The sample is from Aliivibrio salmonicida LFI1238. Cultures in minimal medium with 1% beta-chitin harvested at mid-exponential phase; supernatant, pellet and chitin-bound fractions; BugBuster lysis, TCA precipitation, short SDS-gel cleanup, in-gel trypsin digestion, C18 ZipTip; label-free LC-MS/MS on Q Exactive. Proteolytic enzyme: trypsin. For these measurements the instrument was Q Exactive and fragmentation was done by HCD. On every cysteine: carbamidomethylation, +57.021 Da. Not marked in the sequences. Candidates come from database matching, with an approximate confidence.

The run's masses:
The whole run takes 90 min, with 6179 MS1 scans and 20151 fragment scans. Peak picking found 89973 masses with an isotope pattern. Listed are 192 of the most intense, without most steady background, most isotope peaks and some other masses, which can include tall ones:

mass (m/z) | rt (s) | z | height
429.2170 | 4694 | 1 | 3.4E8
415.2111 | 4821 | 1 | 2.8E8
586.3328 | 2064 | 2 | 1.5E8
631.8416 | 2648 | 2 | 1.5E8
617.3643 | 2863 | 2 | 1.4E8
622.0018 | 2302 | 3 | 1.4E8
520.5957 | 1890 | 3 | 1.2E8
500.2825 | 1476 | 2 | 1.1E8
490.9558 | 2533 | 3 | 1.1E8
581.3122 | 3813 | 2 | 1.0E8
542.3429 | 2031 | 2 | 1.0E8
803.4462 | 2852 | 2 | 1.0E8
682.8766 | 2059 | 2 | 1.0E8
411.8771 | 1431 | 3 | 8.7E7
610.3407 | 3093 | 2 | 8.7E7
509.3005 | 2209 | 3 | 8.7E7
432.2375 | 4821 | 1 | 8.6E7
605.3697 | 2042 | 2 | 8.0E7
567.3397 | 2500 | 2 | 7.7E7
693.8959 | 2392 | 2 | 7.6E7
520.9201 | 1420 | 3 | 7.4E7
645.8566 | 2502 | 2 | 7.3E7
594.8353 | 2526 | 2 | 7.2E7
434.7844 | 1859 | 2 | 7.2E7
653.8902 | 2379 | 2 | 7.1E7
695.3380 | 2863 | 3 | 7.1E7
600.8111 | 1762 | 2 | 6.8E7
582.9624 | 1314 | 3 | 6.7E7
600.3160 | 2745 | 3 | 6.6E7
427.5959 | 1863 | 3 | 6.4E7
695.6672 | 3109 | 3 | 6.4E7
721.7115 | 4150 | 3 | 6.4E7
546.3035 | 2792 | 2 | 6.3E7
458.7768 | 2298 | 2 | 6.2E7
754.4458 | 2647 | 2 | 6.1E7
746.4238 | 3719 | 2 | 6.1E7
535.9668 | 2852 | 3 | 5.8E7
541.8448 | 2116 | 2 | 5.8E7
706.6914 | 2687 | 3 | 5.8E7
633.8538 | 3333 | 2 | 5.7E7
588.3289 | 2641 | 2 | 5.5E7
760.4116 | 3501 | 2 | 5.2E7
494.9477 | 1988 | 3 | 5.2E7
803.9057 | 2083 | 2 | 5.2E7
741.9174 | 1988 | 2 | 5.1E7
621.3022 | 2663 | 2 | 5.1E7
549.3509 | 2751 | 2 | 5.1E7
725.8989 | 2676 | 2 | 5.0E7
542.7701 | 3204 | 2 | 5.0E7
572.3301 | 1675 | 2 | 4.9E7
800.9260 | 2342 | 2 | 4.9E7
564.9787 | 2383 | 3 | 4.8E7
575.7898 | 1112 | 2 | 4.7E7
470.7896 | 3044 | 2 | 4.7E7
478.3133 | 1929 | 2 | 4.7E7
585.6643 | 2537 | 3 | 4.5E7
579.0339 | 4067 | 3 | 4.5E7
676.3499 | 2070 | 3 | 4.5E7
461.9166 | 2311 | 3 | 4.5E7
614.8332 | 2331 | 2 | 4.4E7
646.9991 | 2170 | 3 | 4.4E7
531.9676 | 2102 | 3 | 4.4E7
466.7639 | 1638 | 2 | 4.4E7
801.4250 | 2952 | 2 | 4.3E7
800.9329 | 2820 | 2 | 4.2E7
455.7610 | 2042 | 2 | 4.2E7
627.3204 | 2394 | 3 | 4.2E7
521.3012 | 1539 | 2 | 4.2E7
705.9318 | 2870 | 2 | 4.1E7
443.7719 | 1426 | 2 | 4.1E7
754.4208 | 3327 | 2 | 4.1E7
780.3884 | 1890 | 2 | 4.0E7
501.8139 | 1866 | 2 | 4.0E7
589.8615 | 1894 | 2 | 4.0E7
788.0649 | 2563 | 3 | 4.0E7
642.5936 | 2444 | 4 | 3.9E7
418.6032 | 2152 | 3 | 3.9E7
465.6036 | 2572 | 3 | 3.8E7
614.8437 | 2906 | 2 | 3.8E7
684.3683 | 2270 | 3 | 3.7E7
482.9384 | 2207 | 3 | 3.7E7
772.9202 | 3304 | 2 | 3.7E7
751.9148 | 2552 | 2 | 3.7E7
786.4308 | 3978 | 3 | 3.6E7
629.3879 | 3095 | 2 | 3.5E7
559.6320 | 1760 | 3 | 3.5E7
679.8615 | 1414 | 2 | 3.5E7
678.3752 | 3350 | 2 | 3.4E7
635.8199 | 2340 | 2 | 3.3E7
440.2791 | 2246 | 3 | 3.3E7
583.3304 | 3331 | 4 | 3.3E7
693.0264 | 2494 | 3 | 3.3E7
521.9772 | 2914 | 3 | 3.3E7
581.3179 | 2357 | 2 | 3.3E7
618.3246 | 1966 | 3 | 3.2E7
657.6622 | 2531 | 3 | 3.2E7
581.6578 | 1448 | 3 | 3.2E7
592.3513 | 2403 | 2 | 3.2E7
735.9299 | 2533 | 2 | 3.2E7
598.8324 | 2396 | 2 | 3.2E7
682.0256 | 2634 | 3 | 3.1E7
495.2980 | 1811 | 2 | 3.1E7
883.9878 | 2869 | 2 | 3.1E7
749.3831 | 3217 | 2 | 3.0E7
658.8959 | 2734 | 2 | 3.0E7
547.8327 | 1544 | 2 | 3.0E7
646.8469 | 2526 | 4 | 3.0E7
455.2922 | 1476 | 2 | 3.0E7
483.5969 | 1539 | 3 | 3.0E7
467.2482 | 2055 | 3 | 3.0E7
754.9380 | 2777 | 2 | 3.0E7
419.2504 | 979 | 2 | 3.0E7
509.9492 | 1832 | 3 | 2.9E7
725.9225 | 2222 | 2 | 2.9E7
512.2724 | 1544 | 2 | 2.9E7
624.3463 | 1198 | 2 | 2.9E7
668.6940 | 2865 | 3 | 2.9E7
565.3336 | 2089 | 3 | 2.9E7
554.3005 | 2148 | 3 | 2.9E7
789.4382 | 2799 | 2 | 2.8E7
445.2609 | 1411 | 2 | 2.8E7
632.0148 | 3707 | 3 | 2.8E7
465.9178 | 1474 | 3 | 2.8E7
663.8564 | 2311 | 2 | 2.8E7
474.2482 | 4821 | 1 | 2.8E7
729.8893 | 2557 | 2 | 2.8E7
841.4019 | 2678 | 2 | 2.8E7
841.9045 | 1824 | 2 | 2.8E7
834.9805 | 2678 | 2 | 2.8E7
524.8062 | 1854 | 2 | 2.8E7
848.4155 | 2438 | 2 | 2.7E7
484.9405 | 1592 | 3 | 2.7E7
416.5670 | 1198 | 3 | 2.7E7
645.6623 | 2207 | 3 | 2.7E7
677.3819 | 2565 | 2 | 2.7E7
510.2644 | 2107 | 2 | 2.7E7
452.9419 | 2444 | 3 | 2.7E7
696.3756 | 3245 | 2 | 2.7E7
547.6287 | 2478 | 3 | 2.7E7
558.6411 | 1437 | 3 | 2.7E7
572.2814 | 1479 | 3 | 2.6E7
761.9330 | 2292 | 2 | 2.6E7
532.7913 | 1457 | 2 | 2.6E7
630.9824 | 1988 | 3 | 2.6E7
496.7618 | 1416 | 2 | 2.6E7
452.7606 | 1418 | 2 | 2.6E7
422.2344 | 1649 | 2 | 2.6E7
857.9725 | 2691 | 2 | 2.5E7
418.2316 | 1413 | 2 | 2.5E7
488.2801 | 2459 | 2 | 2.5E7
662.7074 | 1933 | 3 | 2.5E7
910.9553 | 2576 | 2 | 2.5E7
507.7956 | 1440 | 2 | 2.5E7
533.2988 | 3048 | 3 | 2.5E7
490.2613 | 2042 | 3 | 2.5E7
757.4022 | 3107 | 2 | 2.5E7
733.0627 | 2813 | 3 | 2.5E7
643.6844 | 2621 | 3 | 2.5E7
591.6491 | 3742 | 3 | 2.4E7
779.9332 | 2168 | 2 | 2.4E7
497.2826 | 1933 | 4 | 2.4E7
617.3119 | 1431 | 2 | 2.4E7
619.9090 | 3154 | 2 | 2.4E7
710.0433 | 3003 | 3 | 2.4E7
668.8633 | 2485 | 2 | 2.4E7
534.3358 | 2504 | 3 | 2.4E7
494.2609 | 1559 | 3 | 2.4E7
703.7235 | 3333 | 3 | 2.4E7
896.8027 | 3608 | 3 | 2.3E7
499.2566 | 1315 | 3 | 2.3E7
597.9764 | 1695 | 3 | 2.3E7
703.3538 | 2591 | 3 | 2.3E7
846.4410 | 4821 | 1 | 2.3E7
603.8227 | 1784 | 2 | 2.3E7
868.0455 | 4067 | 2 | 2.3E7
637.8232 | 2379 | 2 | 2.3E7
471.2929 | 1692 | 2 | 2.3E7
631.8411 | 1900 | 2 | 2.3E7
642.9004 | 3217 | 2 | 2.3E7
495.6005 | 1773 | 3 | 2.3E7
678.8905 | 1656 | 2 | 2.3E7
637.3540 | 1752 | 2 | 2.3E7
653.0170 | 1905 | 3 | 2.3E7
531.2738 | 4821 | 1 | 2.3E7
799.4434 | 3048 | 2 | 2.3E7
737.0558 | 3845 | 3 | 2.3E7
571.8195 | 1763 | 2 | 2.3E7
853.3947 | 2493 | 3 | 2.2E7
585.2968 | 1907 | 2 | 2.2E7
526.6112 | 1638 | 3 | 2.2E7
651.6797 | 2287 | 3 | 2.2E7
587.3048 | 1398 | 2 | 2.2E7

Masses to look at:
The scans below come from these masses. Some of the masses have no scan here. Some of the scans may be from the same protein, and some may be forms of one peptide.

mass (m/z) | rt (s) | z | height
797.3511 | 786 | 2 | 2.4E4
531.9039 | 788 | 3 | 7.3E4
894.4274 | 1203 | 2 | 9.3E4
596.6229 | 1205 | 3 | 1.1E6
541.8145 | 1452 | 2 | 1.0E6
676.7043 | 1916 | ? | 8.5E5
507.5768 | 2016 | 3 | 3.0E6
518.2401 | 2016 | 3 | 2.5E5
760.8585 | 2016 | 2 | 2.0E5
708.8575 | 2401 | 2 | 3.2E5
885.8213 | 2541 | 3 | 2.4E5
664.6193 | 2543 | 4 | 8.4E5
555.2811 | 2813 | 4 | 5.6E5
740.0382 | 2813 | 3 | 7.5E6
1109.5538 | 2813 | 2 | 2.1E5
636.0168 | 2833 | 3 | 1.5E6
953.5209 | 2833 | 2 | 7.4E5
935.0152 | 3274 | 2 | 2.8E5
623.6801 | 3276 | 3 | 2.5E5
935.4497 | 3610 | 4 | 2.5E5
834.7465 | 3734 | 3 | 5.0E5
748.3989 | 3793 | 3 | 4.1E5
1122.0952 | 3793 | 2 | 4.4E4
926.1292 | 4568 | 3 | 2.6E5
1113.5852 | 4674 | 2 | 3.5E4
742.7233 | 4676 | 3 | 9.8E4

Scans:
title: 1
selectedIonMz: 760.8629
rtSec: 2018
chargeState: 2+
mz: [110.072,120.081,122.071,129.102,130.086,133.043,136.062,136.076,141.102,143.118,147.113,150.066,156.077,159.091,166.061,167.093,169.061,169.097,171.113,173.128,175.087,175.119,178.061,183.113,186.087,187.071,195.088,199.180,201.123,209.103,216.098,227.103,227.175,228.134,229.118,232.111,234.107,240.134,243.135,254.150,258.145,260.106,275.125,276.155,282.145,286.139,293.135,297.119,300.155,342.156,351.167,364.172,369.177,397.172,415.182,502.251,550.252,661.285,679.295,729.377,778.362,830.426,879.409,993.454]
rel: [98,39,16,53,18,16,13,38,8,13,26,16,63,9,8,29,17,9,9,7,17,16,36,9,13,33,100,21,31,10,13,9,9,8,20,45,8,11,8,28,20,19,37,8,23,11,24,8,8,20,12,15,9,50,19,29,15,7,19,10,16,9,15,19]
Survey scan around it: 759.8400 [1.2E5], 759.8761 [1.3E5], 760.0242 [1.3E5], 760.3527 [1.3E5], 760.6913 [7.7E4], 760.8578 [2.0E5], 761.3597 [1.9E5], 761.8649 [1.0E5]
Fragment matches:
156.077: y1
293.135: y2
364.172: y3
550.252: y4
679.295: y5
778.362: y6
879.409: y7
993.454: y8
187.071: b2
300.155: b3
415.182: b4
275.125: y2-H2O
661.285: y5-H2O
169.061: b2-H2O
282.145: b3-H2O
397.172: b4-H2O
286.139: int(GID)
110.072: imm H
159.091: imm W
Ranked matches:
1. EGIDLNTVEWAHH - 99%

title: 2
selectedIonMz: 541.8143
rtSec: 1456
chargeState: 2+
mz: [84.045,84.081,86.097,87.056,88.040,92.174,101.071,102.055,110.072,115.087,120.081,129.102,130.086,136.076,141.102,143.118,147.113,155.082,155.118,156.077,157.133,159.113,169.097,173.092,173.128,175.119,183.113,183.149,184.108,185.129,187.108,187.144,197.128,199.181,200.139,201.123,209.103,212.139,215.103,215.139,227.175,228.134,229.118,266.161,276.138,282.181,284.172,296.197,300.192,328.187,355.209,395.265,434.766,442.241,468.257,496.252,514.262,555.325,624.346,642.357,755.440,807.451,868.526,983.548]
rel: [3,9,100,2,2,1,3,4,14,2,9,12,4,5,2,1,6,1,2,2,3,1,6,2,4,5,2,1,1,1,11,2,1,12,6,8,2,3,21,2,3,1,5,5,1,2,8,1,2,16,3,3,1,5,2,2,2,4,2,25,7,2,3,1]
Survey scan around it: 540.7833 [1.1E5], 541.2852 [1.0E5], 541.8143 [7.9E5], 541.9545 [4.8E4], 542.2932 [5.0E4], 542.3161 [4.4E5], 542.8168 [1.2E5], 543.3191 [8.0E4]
Fragment matches:
147.113: y1
284.172: y2
355.209: y3
442.241: y4
555.325: y5
642.357: y6
755.440: y7
868.526: y8
434.766: y8++
983.548: y9
215.103: b2
328.187: b3
129.102: y1-H2O
130.086: y1-NH3
266.161: y2-H2O
624.346: y6-H2O
187.108: a2
300.192: a3
173.128: int(IS-CO)
183.113: int(IS-H2O)
199.181: int(LI-CO)
201.123: int(IS)
209.103: int(AH)
227.175: int(LI)
229.118: int(DL)
84.081: imm K-NH3
86.097: imm L/I
88.040: imm D
110.072: imm H
Ranked matches:
1. VDLISLSAHK - 99%

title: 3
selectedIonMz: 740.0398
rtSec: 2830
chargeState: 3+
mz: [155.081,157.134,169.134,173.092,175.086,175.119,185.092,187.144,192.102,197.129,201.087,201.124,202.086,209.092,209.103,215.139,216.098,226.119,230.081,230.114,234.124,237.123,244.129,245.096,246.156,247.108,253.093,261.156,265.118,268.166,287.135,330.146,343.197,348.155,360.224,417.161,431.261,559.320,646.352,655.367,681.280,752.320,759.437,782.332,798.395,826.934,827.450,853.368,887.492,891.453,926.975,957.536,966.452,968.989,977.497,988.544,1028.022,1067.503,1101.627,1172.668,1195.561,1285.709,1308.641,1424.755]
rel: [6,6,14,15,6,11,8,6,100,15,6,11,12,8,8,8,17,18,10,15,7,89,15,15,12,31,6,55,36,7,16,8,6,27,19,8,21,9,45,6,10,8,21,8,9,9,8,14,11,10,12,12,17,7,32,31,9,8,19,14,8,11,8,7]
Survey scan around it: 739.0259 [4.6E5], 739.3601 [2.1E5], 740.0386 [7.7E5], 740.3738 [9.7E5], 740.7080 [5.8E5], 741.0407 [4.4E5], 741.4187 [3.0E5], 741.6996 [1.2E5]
Fragment matches:
261.156: y2
360.224: y3
431.261: y4
559.320: y5
646.352: y6
759.437: y7
887.492: y8
988.544: y9
1101.627: y10
1172.668: y11
655.367: y12++
1424.755: y13
826.934: y15++
891.453: y16++
926.975: y17++
977.497: y18++
1028.022: y19++
265.118: b2
244.129: y2-NH3
343.197: y3-NH3
968.989: y18-NH3++
247.108: b2-H2O
348.155: b3-H2O
237.123: a2
155.081: int(TA-H2O)
173.092: int(TA)
187.144: int(IT-CO)
197.129: int(IT-H2O)
201.087: int(AE)
201.124: int(IS)
209.103: int(HA)
215.139: int(IT)
216.098: int(SQ)
230.114: int(TQ)
253.093: int(DH)
287.135: int(SQA)
417.161: int(TAED)
Ranked matches:
1. YTTAEDIDHAITQISQAVNK - 99%

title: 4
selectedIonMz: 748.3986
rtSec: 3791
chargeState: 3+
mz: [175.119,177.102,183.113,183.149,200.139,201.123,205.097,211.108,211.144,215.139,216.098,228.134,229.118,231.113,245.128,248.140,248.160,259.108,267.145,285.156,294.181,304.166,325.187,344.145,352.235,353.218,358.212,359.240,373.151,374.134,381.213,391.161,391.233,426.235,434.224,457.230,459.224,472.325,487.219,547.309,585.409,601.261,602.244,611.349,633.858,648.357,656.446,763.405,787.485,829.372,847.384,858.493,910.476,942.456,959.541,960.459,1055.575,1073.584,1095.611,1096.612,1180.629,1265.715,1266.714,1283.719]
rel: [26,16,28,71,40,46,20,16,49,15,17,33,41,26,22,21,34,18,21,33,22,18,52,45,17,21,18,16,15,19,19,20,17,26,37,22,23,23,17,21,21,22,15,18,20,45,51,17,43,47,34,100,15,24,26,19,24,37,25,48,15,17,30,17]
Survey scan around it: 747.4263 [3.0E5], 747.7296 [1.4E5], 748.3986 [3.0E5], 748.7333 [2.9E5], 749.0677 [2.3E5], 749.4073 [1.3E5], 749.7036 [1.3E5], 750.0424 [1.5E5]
Fragment matches:
248.160: y2
434.224: y4
547.309: y5
648.357: y6
858.493: y8
959.541: y9
1073.584: y10
1283.719: y12
391.161: b3
847.384: b7
960.459: b8
1055.575: y10-H2O
1265.715: y12-H2O
259.108: b2-NH3
373.151: b3-H2O
374.134: b3-NH3
487.219: b4-NH3
601.261: b5-H2O
602.244: b5-NH3
829.372: b7-H2O
942.456: b8-H2O
248.140: a2
325.187: int(PLN)
344.145: int(DID)
426.235: int(PLNT)
457.230: int(DIDL)
Ranked matches:
1. QFDIDLDLPLNTPITIGETK - 99%

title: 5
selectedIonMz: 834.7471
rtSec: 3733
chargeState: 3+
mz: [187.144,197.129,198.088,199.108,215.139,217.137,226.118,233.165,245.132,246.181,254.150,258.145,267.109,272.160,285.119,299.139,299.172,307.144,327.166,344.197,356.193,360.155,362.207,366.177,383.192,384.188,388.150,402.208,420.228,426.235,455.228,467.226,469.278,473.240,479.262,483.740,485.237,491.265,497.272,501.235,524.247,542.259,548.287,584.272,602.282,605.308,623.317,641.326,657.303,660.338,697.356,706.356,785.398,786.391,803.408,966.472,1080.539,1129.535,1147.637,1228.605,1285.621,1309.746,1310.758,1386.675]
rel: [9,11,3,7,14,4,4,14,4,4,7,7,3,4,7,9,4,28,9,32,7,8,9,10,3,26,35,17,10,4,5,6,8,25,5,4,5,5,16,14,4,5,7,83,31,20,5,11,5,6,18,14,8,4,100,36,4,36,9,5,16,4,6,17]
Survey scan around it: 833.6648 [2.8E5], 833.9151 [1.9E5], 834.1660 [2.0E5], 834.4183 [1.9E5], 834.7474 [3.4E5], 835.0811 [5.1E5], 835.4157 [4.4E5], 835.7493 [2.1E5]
Fragment matches: nothing assigned
Ranked matches: no confident match

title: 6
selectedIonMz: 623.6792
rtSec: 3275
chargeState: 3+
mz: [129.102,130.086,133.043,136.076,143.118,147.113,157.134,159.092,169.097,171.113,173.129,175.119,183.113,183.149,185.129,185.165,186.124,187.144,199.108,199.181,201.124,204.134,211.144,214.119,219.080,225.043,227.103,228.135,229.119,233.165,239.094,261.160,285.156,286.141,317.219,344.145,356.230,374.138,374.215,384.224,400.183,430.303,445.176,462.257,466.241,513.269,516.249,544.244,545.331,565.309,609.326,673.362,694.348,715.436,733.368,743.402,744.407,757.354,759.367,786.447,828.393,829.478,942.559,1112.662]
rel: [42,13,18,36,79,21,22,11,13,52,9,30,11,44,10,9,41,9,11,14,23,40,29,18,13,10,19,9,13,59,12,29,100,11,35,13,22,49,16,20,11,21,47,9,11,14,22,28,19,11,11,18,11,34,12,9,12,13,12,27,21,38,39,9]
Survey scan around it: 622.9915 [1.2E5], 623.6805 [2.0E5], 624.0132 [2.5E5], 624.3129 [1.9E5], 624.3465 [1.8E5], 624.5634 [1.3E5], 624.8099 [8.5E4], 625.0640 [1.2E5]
Fragment matches:
147.113: y1
204.134: y2
317.219: y3
430.303: y4
545.331: y5
715.436: y7
829.478: y8
942.559: y9
1112.662: y11
743.402: y14++
171.113: b2
285.156: b3
384.224: b4
757.354: b7
828.393: b8
129.102: y1-H2O
130.086: y1-NH3
186.124: y2-H2O
143.118: a2
356.230: a4
286.141: int(GLD)
374.138: int(PEM[+15.9949])
400.183: int(NGLD)
445.176: int(PEM[+15.9949]A)
544.244: int(PEM[+15.9949]AV)
Ranked matches:
1. AVNVPEM[+15.9949]AVLNGLDILGK - 99%

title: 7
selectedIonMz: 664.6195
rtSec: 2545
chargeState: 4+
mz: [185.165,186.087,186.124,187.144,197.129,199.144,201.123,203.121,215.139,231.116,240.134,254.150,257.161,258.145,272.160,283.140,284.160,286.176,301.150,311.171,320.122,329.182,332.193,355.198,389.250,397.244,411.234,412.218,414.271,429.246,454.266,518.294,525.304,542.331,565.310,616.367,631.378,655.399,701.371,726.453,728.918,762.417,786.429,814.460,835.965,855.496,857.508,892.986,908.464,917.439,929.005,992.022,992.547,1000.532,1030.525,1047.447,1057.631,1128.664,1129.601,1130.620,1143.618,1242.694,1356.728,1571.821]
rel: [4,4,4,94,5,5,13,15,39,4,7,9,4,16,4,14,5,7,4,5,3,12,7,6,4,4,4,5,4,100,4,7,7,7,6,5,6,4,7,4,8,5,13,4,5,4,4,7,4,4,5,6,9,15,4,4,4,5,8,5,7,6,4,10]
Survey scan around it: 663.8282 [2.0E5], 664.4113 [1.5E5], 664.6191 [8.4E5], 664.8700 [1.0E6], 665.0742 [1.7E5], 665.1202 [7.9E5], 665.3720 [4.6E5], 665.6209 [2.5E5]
Fragment matches:
332.193: y3
429.246: y4
542.331: y5
726.453: y7
855.496: y8
992.547: y9
565.310: y10++
1242.694: y11
728.918: y13++
786.429: y14++
835.965: y15++
892.986: y16++
1000.532: y19++
215.139: b2
286.176: b3
257.161: y2-H2O
258.145: y2-NH3
411.234: y4-H2O
412.218: y4-NH3
197.129: b2-H2O
355.198: b4-H2O
525.304: b6-H2O
992.022: b20-H2O++
187.144: a2
186.087: int(AN)
201.123: int(SL)
254.150: int(LAS-H2O)
272.160: int(LAS)
283.140: int(PGQ)
329.182: int(ASLG)
Ranked matches:
1. TLASLGIGSANVDTIIHHEALIPGQK - 99%
Another precursor seems to contribute: VVVEKPQVEVKDEDVAEMLETLR (4+), giving b2 199.144, y3 389.250, y4 518.294, y5 631.378, y6 762.417

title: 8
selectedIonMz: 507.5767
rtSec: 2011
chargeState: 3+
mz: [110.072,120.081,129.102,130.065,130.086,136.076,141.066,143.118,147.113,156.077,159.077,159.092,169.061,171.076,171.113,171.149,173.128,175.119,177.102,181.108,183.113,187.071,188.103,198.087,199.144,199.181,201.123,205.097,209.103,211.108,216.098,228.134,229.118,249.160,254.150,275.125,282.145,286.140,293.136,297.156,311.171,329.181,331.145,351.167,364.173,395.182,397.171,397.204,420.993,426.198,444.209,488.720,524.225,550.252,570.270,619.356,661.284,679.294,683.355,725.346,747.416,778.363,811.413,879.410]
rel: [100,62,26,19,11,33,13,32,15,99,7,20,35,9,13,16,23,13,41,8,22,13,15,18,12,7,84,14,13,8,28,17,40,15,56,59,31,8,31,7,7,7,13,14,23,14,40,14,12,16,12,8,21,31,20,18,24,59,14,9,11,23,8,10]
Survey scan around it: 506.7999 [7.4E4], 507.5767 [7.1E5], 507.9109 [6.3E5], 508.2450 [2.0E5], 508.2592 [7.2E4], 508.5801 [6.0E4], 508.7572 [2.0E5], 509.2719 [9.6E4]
Same neutral mass as scan 1, in a different charge state and at about the same time. The peaks in common include scan 1's b2, y1, y2, y3, y4, y5, y6 and y7.
Fragment matches:
156.077: y1
293.136: y2
364.173: y3
550.252: y4
679.294: y5
778.363: y6
879.410: y7
187.071: b2
275.125: y2-H2O
661.284: y5-H2O
331.145: y5-H2O++
488.720: y8-NH3++
169.061: b2-H2O
282.145: b3-H2O
397.171: b4-H2O
725.346: b7-H2O
159.077: a2
286.140: int(GID)
311.171: int(LNT-H2O)
329.181: int(LNT)
395.182: int(WAH)
444.209: int(DLNT)
524.225: int(EWAH)
110.072: imm H
159.092: imm W
Ranked matches:
1. EGIDLNTVEWAHH - 99%

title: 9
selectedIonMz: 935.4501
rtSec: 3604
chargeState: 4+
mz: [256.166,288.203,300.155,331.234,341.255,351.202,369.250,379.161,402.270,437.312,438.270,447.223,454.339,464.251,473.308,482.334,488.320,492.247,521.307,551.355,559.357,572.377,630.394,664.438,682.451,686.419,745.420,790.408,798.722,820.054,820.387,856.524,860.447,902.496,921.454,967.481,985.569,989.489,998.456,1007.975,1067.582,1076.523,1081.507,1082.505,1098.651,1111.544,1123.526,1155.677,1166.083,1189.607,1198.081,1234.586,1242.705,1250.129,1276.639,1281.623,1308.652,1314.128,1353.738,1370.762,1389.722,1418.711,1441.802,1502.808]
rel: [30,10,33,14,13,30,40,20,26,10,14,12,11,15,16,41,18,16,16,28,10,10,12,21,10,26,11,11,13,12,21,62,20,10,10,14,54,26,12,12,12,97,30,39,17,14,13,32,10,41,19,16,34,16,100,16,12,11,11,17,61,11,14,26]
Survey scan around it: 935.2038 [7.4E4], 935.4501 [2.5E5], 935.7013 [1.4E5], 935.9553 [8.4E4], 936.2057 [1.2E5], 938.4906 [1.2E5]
Fragment matches: nothing assigned
Ranked matches: unidentified

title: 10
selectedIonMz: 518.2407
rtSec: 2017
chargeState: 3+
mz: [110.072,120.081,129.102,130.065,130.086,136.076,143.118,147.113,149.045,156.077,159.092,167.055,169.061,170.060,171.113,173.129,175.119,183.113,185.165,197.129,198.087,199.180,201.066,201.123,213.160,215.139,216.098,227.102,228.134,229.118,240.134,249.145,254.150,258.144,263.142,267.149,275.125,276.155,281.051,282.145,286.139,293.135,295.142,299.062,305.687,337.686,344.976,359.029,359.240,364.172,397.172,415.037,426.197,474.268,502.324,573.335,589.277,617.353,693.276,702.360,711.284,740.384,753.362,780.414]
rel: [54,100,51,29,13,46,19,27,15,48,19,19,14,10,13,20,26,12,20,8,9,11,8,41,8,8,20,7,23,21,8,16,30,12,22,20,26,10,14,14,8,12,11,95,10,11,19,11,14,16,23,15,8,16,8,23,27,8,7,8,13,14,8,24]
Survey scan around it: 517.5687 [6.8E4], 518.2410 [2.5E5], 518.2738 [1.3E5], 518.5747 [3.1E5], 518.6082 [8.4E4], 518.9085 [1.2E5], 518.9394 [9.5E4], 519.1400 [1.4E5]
Fragment matches:
156.077: y1
293.135: y2
364.172: y3
711.284: y5
275.125: y2-H2O
693.276: y5-H2O
169.061: b2-H2O
282.145: b3-H2O
397.172: b4-H2O
110.072: imm H
159.092: imm W
Ranked matches:
1. EGIDLNTVEW[+31.9898]AHH - 40%
2. something unlisted - 60%

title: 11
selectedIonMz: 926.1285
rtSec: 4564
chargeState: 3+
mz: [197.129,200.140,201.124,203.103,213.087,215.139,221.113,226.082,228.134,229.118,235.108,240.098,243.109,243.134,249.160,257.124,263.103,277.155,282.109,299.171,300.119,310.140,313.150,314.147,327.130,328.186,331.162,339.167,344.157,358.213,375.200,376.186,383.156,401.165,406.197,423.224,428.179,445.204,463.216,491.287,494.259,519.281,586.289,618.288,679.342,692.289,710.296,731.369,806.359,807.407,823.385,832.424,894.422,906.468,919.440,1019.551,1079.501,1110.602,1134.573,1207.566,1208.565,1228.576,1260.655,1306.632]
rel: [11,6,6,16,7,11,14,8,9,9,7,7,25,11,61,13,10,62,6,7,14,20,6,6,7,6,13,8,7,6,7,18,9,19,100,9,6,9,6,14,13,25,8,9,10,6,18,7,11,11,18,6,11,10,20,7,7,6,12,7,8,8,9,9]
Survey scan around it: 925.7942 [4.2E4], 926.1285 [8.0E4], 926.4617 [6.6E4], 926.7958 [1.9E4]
Fragment matches:
221.113: y2
463.216: y4
277.155: b2
406.197: b3
519.281: b4
919.440: b8
1228.576: b11
203.103: y2-H2O
331.162: y3-H2O
445.204: y4-H2O
249.160: a2
491.287: a4
257.124: int(AGQ)
282.109: int(PSD-H2O)
300.119: int(PSD)
310.140: int(PPD)
314.147: int(GQQ)
328.186: int(VID)
344.157: int(NQT)
375.200: int(FLN)
376.186: int(IDF)
401.165: int(PSDT)
423.224: int(PPDI)
494.259: int(PPDIA)
Ranked matches:
1. YLEIPSDTPPDIAGQQVIDFLNQTT via the M+1 peak - 80%
2. something unlisted - 20%

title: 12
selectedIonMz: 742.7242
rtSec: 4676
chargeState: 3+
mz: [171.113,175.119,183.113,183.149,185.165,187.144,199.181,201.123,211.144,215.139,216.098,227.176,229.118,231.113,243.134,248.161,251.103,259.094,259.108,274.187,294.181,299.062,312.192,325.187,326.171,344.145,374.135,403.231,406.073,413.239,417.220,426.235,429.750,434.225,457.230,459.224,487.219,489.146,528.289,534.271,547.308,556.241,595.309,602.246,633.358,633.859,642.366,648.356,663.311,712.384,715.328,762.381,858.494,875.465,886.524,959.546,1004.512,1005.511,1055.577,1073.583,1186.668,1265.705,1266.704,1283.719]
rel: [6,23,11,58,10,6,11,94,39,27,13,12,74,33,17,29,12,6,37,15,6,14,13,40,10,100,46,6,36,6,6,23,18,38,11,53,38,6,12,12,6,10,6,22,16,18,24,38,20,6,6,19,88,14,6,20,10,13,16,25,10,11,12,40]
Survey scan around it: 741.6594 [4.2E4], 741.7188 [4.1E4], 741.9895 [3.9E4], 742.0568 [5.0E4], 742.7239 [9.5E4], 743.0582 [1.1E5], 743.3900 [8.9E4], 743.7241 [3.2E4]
Against scan 4, the neutral mass is about 17.02 Da lighter. Recurring here: scan 4's y2, y4, y5, y6, y8, y9, y10 and y12. Shifted by that mass: scan 4's b3 to 374.135.
Fragment matches:
248.161: y2
434.225: y4
547.308: y5
648.356: y6
858.494: y8
429.750: y8++
959.546: y9
1073.583: y10
1186.668: y11
1283.719: y12
642.366: y12++
259.108: b2
374.135: b3
487.219: b4
602.246: b5
715.328: b6
1055.577: y10-H2O
528.289: y10-H2O++
1265.705: y12-H2O
1266.704: y12-NH3
633.358: y12-H2O++
231.113: a2
459.224: a4
171.113: int(IG)
183.149: int(LP-CO)
187.144: int(IT-CO)
201.123: int(DI-CO)
211.144: int(LP)
215.139: int(IT)
216.098: int(NT)
229.118: int(DI)
294.181: int(TPI-H2O)
312.192: int(TPI)
325.187: int(PLN)
326.171: int(DLP)
344.145: int(DID)
413.239: int(TPIT)
426.235: int(PLNT)
457.230: int(DIDL)
633.859: y12-H2O++ M+1
Ranked matches:
1. [-17.0265]-QFDIDLDLPLNTPITIGETK - 99%

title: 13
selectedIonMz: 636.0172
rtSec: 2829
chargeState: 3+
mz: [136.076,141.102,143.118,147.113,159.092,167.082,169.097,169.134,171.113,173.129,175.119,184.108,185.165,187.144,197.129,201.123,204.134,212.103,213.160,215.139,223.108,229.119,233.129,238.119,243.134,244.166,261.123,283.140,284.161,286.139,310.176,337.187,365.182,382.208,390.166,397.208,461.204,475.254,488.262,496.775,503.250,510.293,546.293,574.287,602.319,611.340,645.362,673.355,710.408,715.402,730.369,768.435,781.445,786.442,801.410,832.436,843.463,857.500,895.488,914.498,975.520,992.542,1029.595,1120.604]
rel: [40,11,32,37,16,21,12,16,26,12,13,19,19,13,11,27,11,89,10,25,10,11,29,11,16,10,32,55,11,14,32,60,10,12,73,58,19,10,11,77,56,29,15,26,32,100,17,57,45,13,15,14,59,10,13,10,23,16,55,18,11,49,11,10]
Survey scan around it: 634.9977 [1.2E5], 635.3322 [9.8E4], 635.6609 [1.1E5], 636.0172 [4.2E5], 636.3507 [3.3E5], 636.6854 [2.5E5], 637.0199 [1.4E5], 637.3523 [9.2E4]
Fragment matches:
147.113: y1
310.176: y2
397.208: y3
510.293: y4
611.340: y5
710.408: y6
781.445: y7
895.488: y8
992.542: y9
496.775: y9++
1120.604: y11
169.097: b2
461.204: b4
574.287: b5
673.355: b6
786.442: b7
843.463: b8
914.498: b9
975.520: y9-NH3
488.262: y9-NH3++
768.435: b7-H2O
141.102: a2
546.293: a5
645.362: a6
143.118: int(IG-CO)
171.113: int(IG)
173.129: int(VT-CO)
184.108: int(PN-CO)
185.165: int(LV-CO)
187.144: int(TL-CO)
197.129: int(TL-H2O)
201.123: int(VT)
212.103: int(PN)
213.160: int(LV)
215.139: int(TL)
233.129: int(PY-CO)
243.134: int(EL)
261.123: int(PY)
283.140: int(APN)
382.208: int(PNAV)
390.166: int(PYE)
503.250: int(PYEL)
602.319: int(PYELV)
715.402: int(PYELVI)
136.076: imm Y
Ranked matches:
1. APYELVIGAPNAVTLSYK - 99%

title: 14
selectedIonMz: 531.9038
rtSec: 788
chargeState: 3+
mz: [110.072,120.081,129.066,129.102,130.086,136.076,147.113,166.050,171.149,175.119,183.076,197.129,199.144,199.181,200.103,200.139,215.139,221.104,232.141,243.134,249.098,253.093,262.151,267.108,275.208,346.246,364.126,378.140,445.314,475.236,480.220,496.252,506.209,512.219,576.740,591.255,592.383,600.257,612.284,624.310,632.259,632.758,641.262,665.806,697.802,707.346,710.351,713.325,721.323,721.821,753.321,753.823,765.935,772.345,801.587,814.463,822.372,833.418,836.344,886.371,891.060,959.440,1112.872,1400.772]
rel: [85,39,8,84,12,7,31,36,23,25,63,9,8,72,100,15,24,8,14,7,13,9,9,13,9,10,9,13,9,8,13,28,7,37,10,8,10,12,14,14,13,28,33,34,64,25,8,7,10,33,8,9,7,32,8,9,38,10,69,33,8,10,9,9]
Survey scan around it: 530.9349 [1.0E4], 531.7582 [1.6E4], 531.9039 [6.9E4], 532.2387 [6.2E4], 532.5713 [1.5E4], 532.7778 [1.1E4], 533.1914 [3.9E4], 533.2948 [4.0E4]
Fragment matches:
175.119: y1
262.151: y2
496.252: y4
624.310: y5
886.371: y7
512.219: y8++
576.740: y9++
641.262: y10++
697.802: y11++
200.103: b2
707.346: y6-CH4SO
822.372: y7-CH4SO
480.220: y8-CH4SO++
632.259: y10-H2O++
665.806: y11-CH4SO++
183.076: b2-NH3
215.139: int(IE-CO)
243.134: int(IE)
249.098: int(EH-H2O)
253.093: int(HD)
267.108: int(EH)
110.072: imm H
120.081: imm F
Ranked matches:
1. AQIEEHDM[+15.9949]QSFSR - 99%

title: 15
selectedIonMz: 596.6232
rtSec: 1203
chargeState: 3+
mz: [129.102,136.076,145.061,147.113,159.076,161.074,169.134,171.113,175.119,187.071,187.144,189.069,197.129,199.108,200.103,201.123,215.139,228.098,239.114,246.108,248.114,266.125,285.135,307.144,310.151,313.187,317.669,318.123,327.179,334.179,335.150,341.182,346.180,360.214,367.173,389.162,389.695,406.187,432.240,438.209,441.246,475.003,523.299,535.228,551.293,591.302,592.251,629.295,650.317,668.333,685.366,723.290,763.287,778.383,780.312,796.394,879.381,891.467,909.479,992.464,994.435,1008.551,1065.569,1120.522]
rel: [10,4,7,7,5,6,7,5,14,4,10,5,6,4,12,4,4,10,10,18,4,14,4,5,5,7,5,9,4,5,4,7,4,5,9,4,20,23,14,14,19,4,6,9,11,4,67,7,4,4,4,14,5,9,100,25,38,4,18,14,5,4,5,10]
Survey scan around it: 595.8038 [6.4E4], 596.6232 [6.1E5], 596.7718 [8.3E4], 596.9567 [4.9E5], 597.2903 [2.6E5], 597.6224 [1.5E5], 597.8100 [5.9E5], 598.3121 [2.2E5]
Fragment matches:
175.119: y1
335.150: y2
406.187: y3
535.228: y4
592.251: y5
723.290: y6
780.312: y7
879.381: y8
992.464: y9
1120.522: y10
629.295: y11++
145.061: b2
246.108: b3
668.333: b7
796.394: b8
909.479: b9
1008.551: b10
1065.569: b11
318.123: y2-NH3
389.162: y3-NH3
763.287: y7-NH3
228.098: b3-H2O
341.182: b4-H2O
778.383: b8-H2O
389.695: b8-H2O++
891.467: b9-H2O
159.076: int(GT)
161.074: int(GM-CO)
187.071: int(GE)
187.144: int(TL-CO)
189.069: int(GM)
197.129: int(TL-H2O)
215.139: int(TL)
239.114: int(TH)
266.125: int(HQ)
310.151: int(ATH)
367.173: int(THQ)
438.209: int(ATHQ)
Ranked matches:
1. SGTLATHQIVGMGEACR - 99%

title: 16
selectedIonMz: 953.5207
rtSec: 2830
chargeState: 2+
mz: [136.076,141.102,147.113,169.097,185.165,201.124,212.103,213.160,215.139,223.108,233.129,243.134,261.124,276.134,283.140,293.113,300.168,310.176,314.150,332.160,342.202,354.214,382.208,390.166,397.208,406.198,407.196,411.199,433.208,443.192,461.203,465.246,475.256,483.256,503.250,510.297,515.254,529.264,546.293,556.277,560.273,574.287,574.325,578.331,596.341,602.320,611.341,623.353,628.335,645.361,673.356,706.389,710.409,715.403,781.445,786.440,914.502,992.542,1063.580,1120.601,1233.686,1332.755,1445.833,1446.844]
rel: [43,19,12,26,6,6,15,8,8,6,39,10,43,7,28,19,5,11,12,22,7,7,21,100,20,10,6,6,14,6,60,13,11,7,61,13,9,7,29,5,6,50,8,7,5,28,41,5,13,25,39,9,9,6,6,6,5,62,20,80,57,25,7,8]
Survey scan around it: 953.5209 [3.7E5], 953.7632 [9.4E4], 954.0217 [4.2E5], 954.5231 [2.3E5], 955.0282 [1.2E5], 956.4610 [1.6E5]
The same neutral mass as scan 13, at another charge and at about the same time. Shared peaks include scan 13's y2, y3, y4, y5, y6, y7, y9 and y11.
Fragment matches:
147.113: y1
310.176: y2
397.208: y3
510.297: y4
611.341: y5
710.409: y6
781.445: y7
992.542: y9
1063.580: y10
1120.601: y11
1233.686: y12
1332.755: y13
1445.833: y14
169.097: b2
332.160: b3
461.203: b4
574.287: b5
673.356: b6
786.440: b7
914.502: b9
314.150: b3-H2O
443.192: b4-H2O
556.277: b5-H2O
141.102: a2
433.208: a4
546.293: a5
645.361: a6
185.165: int(LV-CO)
201.124: int(VT)
212.103: int(PN)
213.160: int(LV)
215.139: int(TL)
233.129: int(PY-CO)
243.134: int(EL)
261.124: int(PY)
283.140: int(APN)
293.113: int(YE)
342.202: int(ELV)
382.208: int(PNAV)
390.166: int(PYE)
406.198: int(YEL)
483.256: int(PNAVT)
503.250: int(PYEL)
596.341: int(PNAVTL)
602.320: int(PYELV)
715.403: int(PYELVI)
136.076: imm Y
1446.844: y14 M+1
Ranked matches:
1. APYELVIGAPNAVTLSYK - 99%

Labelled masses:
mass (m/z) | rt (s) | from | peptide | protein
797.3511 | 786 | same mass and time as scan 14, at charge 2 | AQIEEHDM[+15.9949]QSFSR | Membrane protein (B6EGY6)
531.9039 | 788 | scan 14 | AQIEEHDM[+15.9949]QSFSR | Membrane protein (B6EGY6)
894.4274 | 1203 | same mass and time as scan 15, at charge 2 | SGTLATHQIVGMGEACR | iscS
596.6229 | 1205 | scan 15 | SGTLATHQIVGMGEACR | iscS
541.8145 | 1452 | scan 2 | VDLISLSAHK | iscS
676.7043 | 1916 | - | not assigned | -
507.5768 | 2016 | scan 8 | EGIDLNTVEWAHH | iscS
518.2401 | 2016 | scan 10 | EGIDLNTVEW[+31.9898]AHH (only a guess) | iscS, if the peptide is right
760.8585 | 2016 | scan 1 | EGIDLNTVEWAHH | iscS
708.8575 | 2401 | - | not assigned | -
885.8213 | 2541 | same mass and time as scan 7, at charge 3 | TLASLGIGSANVDTIIHHEALIPGQK | Sporulation-control protein (B6ENZ8)
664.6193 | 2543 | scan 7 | TLASLGIGSANVDTIIHHEALIPGQK | Sporulation-control protein (B6ENZ8)
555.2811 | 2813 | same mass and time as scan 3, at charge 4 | YTTAEDIDHAITQISQAVNK | iscS
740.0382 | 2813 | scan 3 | YTTAEDIDHAITQISQAVNK | iscS
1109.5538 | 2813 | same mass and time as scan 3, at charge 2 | YTTAEDIDHAITQISQAVNK | iscS
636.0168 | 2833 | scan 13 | APYELVIGAPNAVTLSYK | Membrane protein (B6EGY6)
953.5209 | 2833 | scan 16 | APYELVIGAPNAVTLSYK | Membrane protein (B6EGY6)
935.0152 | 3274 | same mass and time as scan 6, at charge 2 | AVNVPEM[+15.9949]AVLNGLDILGK | Membrane protein (B6EGY6)
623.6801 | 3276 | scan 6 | AVNVPEM[+15.9949]AVLNGLDILGK | Membrane protein (B6EGY6)
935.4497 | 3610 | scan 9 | not assigned | -
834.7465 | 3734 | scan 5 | not assigned | -
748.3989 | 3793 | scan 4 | QFDIDLDLPLNTPITIGETK | Sporulation-control protein (B6ENZ8)
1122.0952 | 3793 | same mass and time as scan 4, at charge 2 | QFDIDLDLPLNTPITIGETK | Sporulation-control protein (B6ENZ8)
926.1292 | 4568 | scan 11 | YLEIPSDTPPDIAGQQVIDFLNQTT via the M+1 peak (uncertain) | Sporulation-control protein (B6ENZ8), if the peptide is right
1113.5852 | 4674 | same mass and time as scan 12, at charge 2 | [-17.0265]-QFDIDLDLPLNTPITIGETK | Sporulation-control protein (B6ENZ8)
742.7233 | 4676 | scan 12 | [-17.0265]-QFDIDLDLPLNTPITIGETK | Sporulation-control protein (B6ENZ8)

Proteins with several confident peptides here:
- Scans 1, 2, 3, 8 and 15: 4 peptides of Cysteine desulfurase IscS (iscS, B6EGX5). These scans cover residues 199-208, 243-259, 362-381 and 394-406 of its 406 residues. Scan 10 may belong here too.
- Scans 4, 7 and 12: 2 peptides of Sporulation-control protein (VSAL_I0048, B6ENZ8). These scans cover residues 7-32 and 100-119 of its 261 residues. Scan 11 may belong here too.
- Scans 6, 13, 14 and 16: 3 peptides of Membrane protein (VSAL_I0728, B6EGY6). These scans cover residues 72-102 and 258-275 of its 296 residues.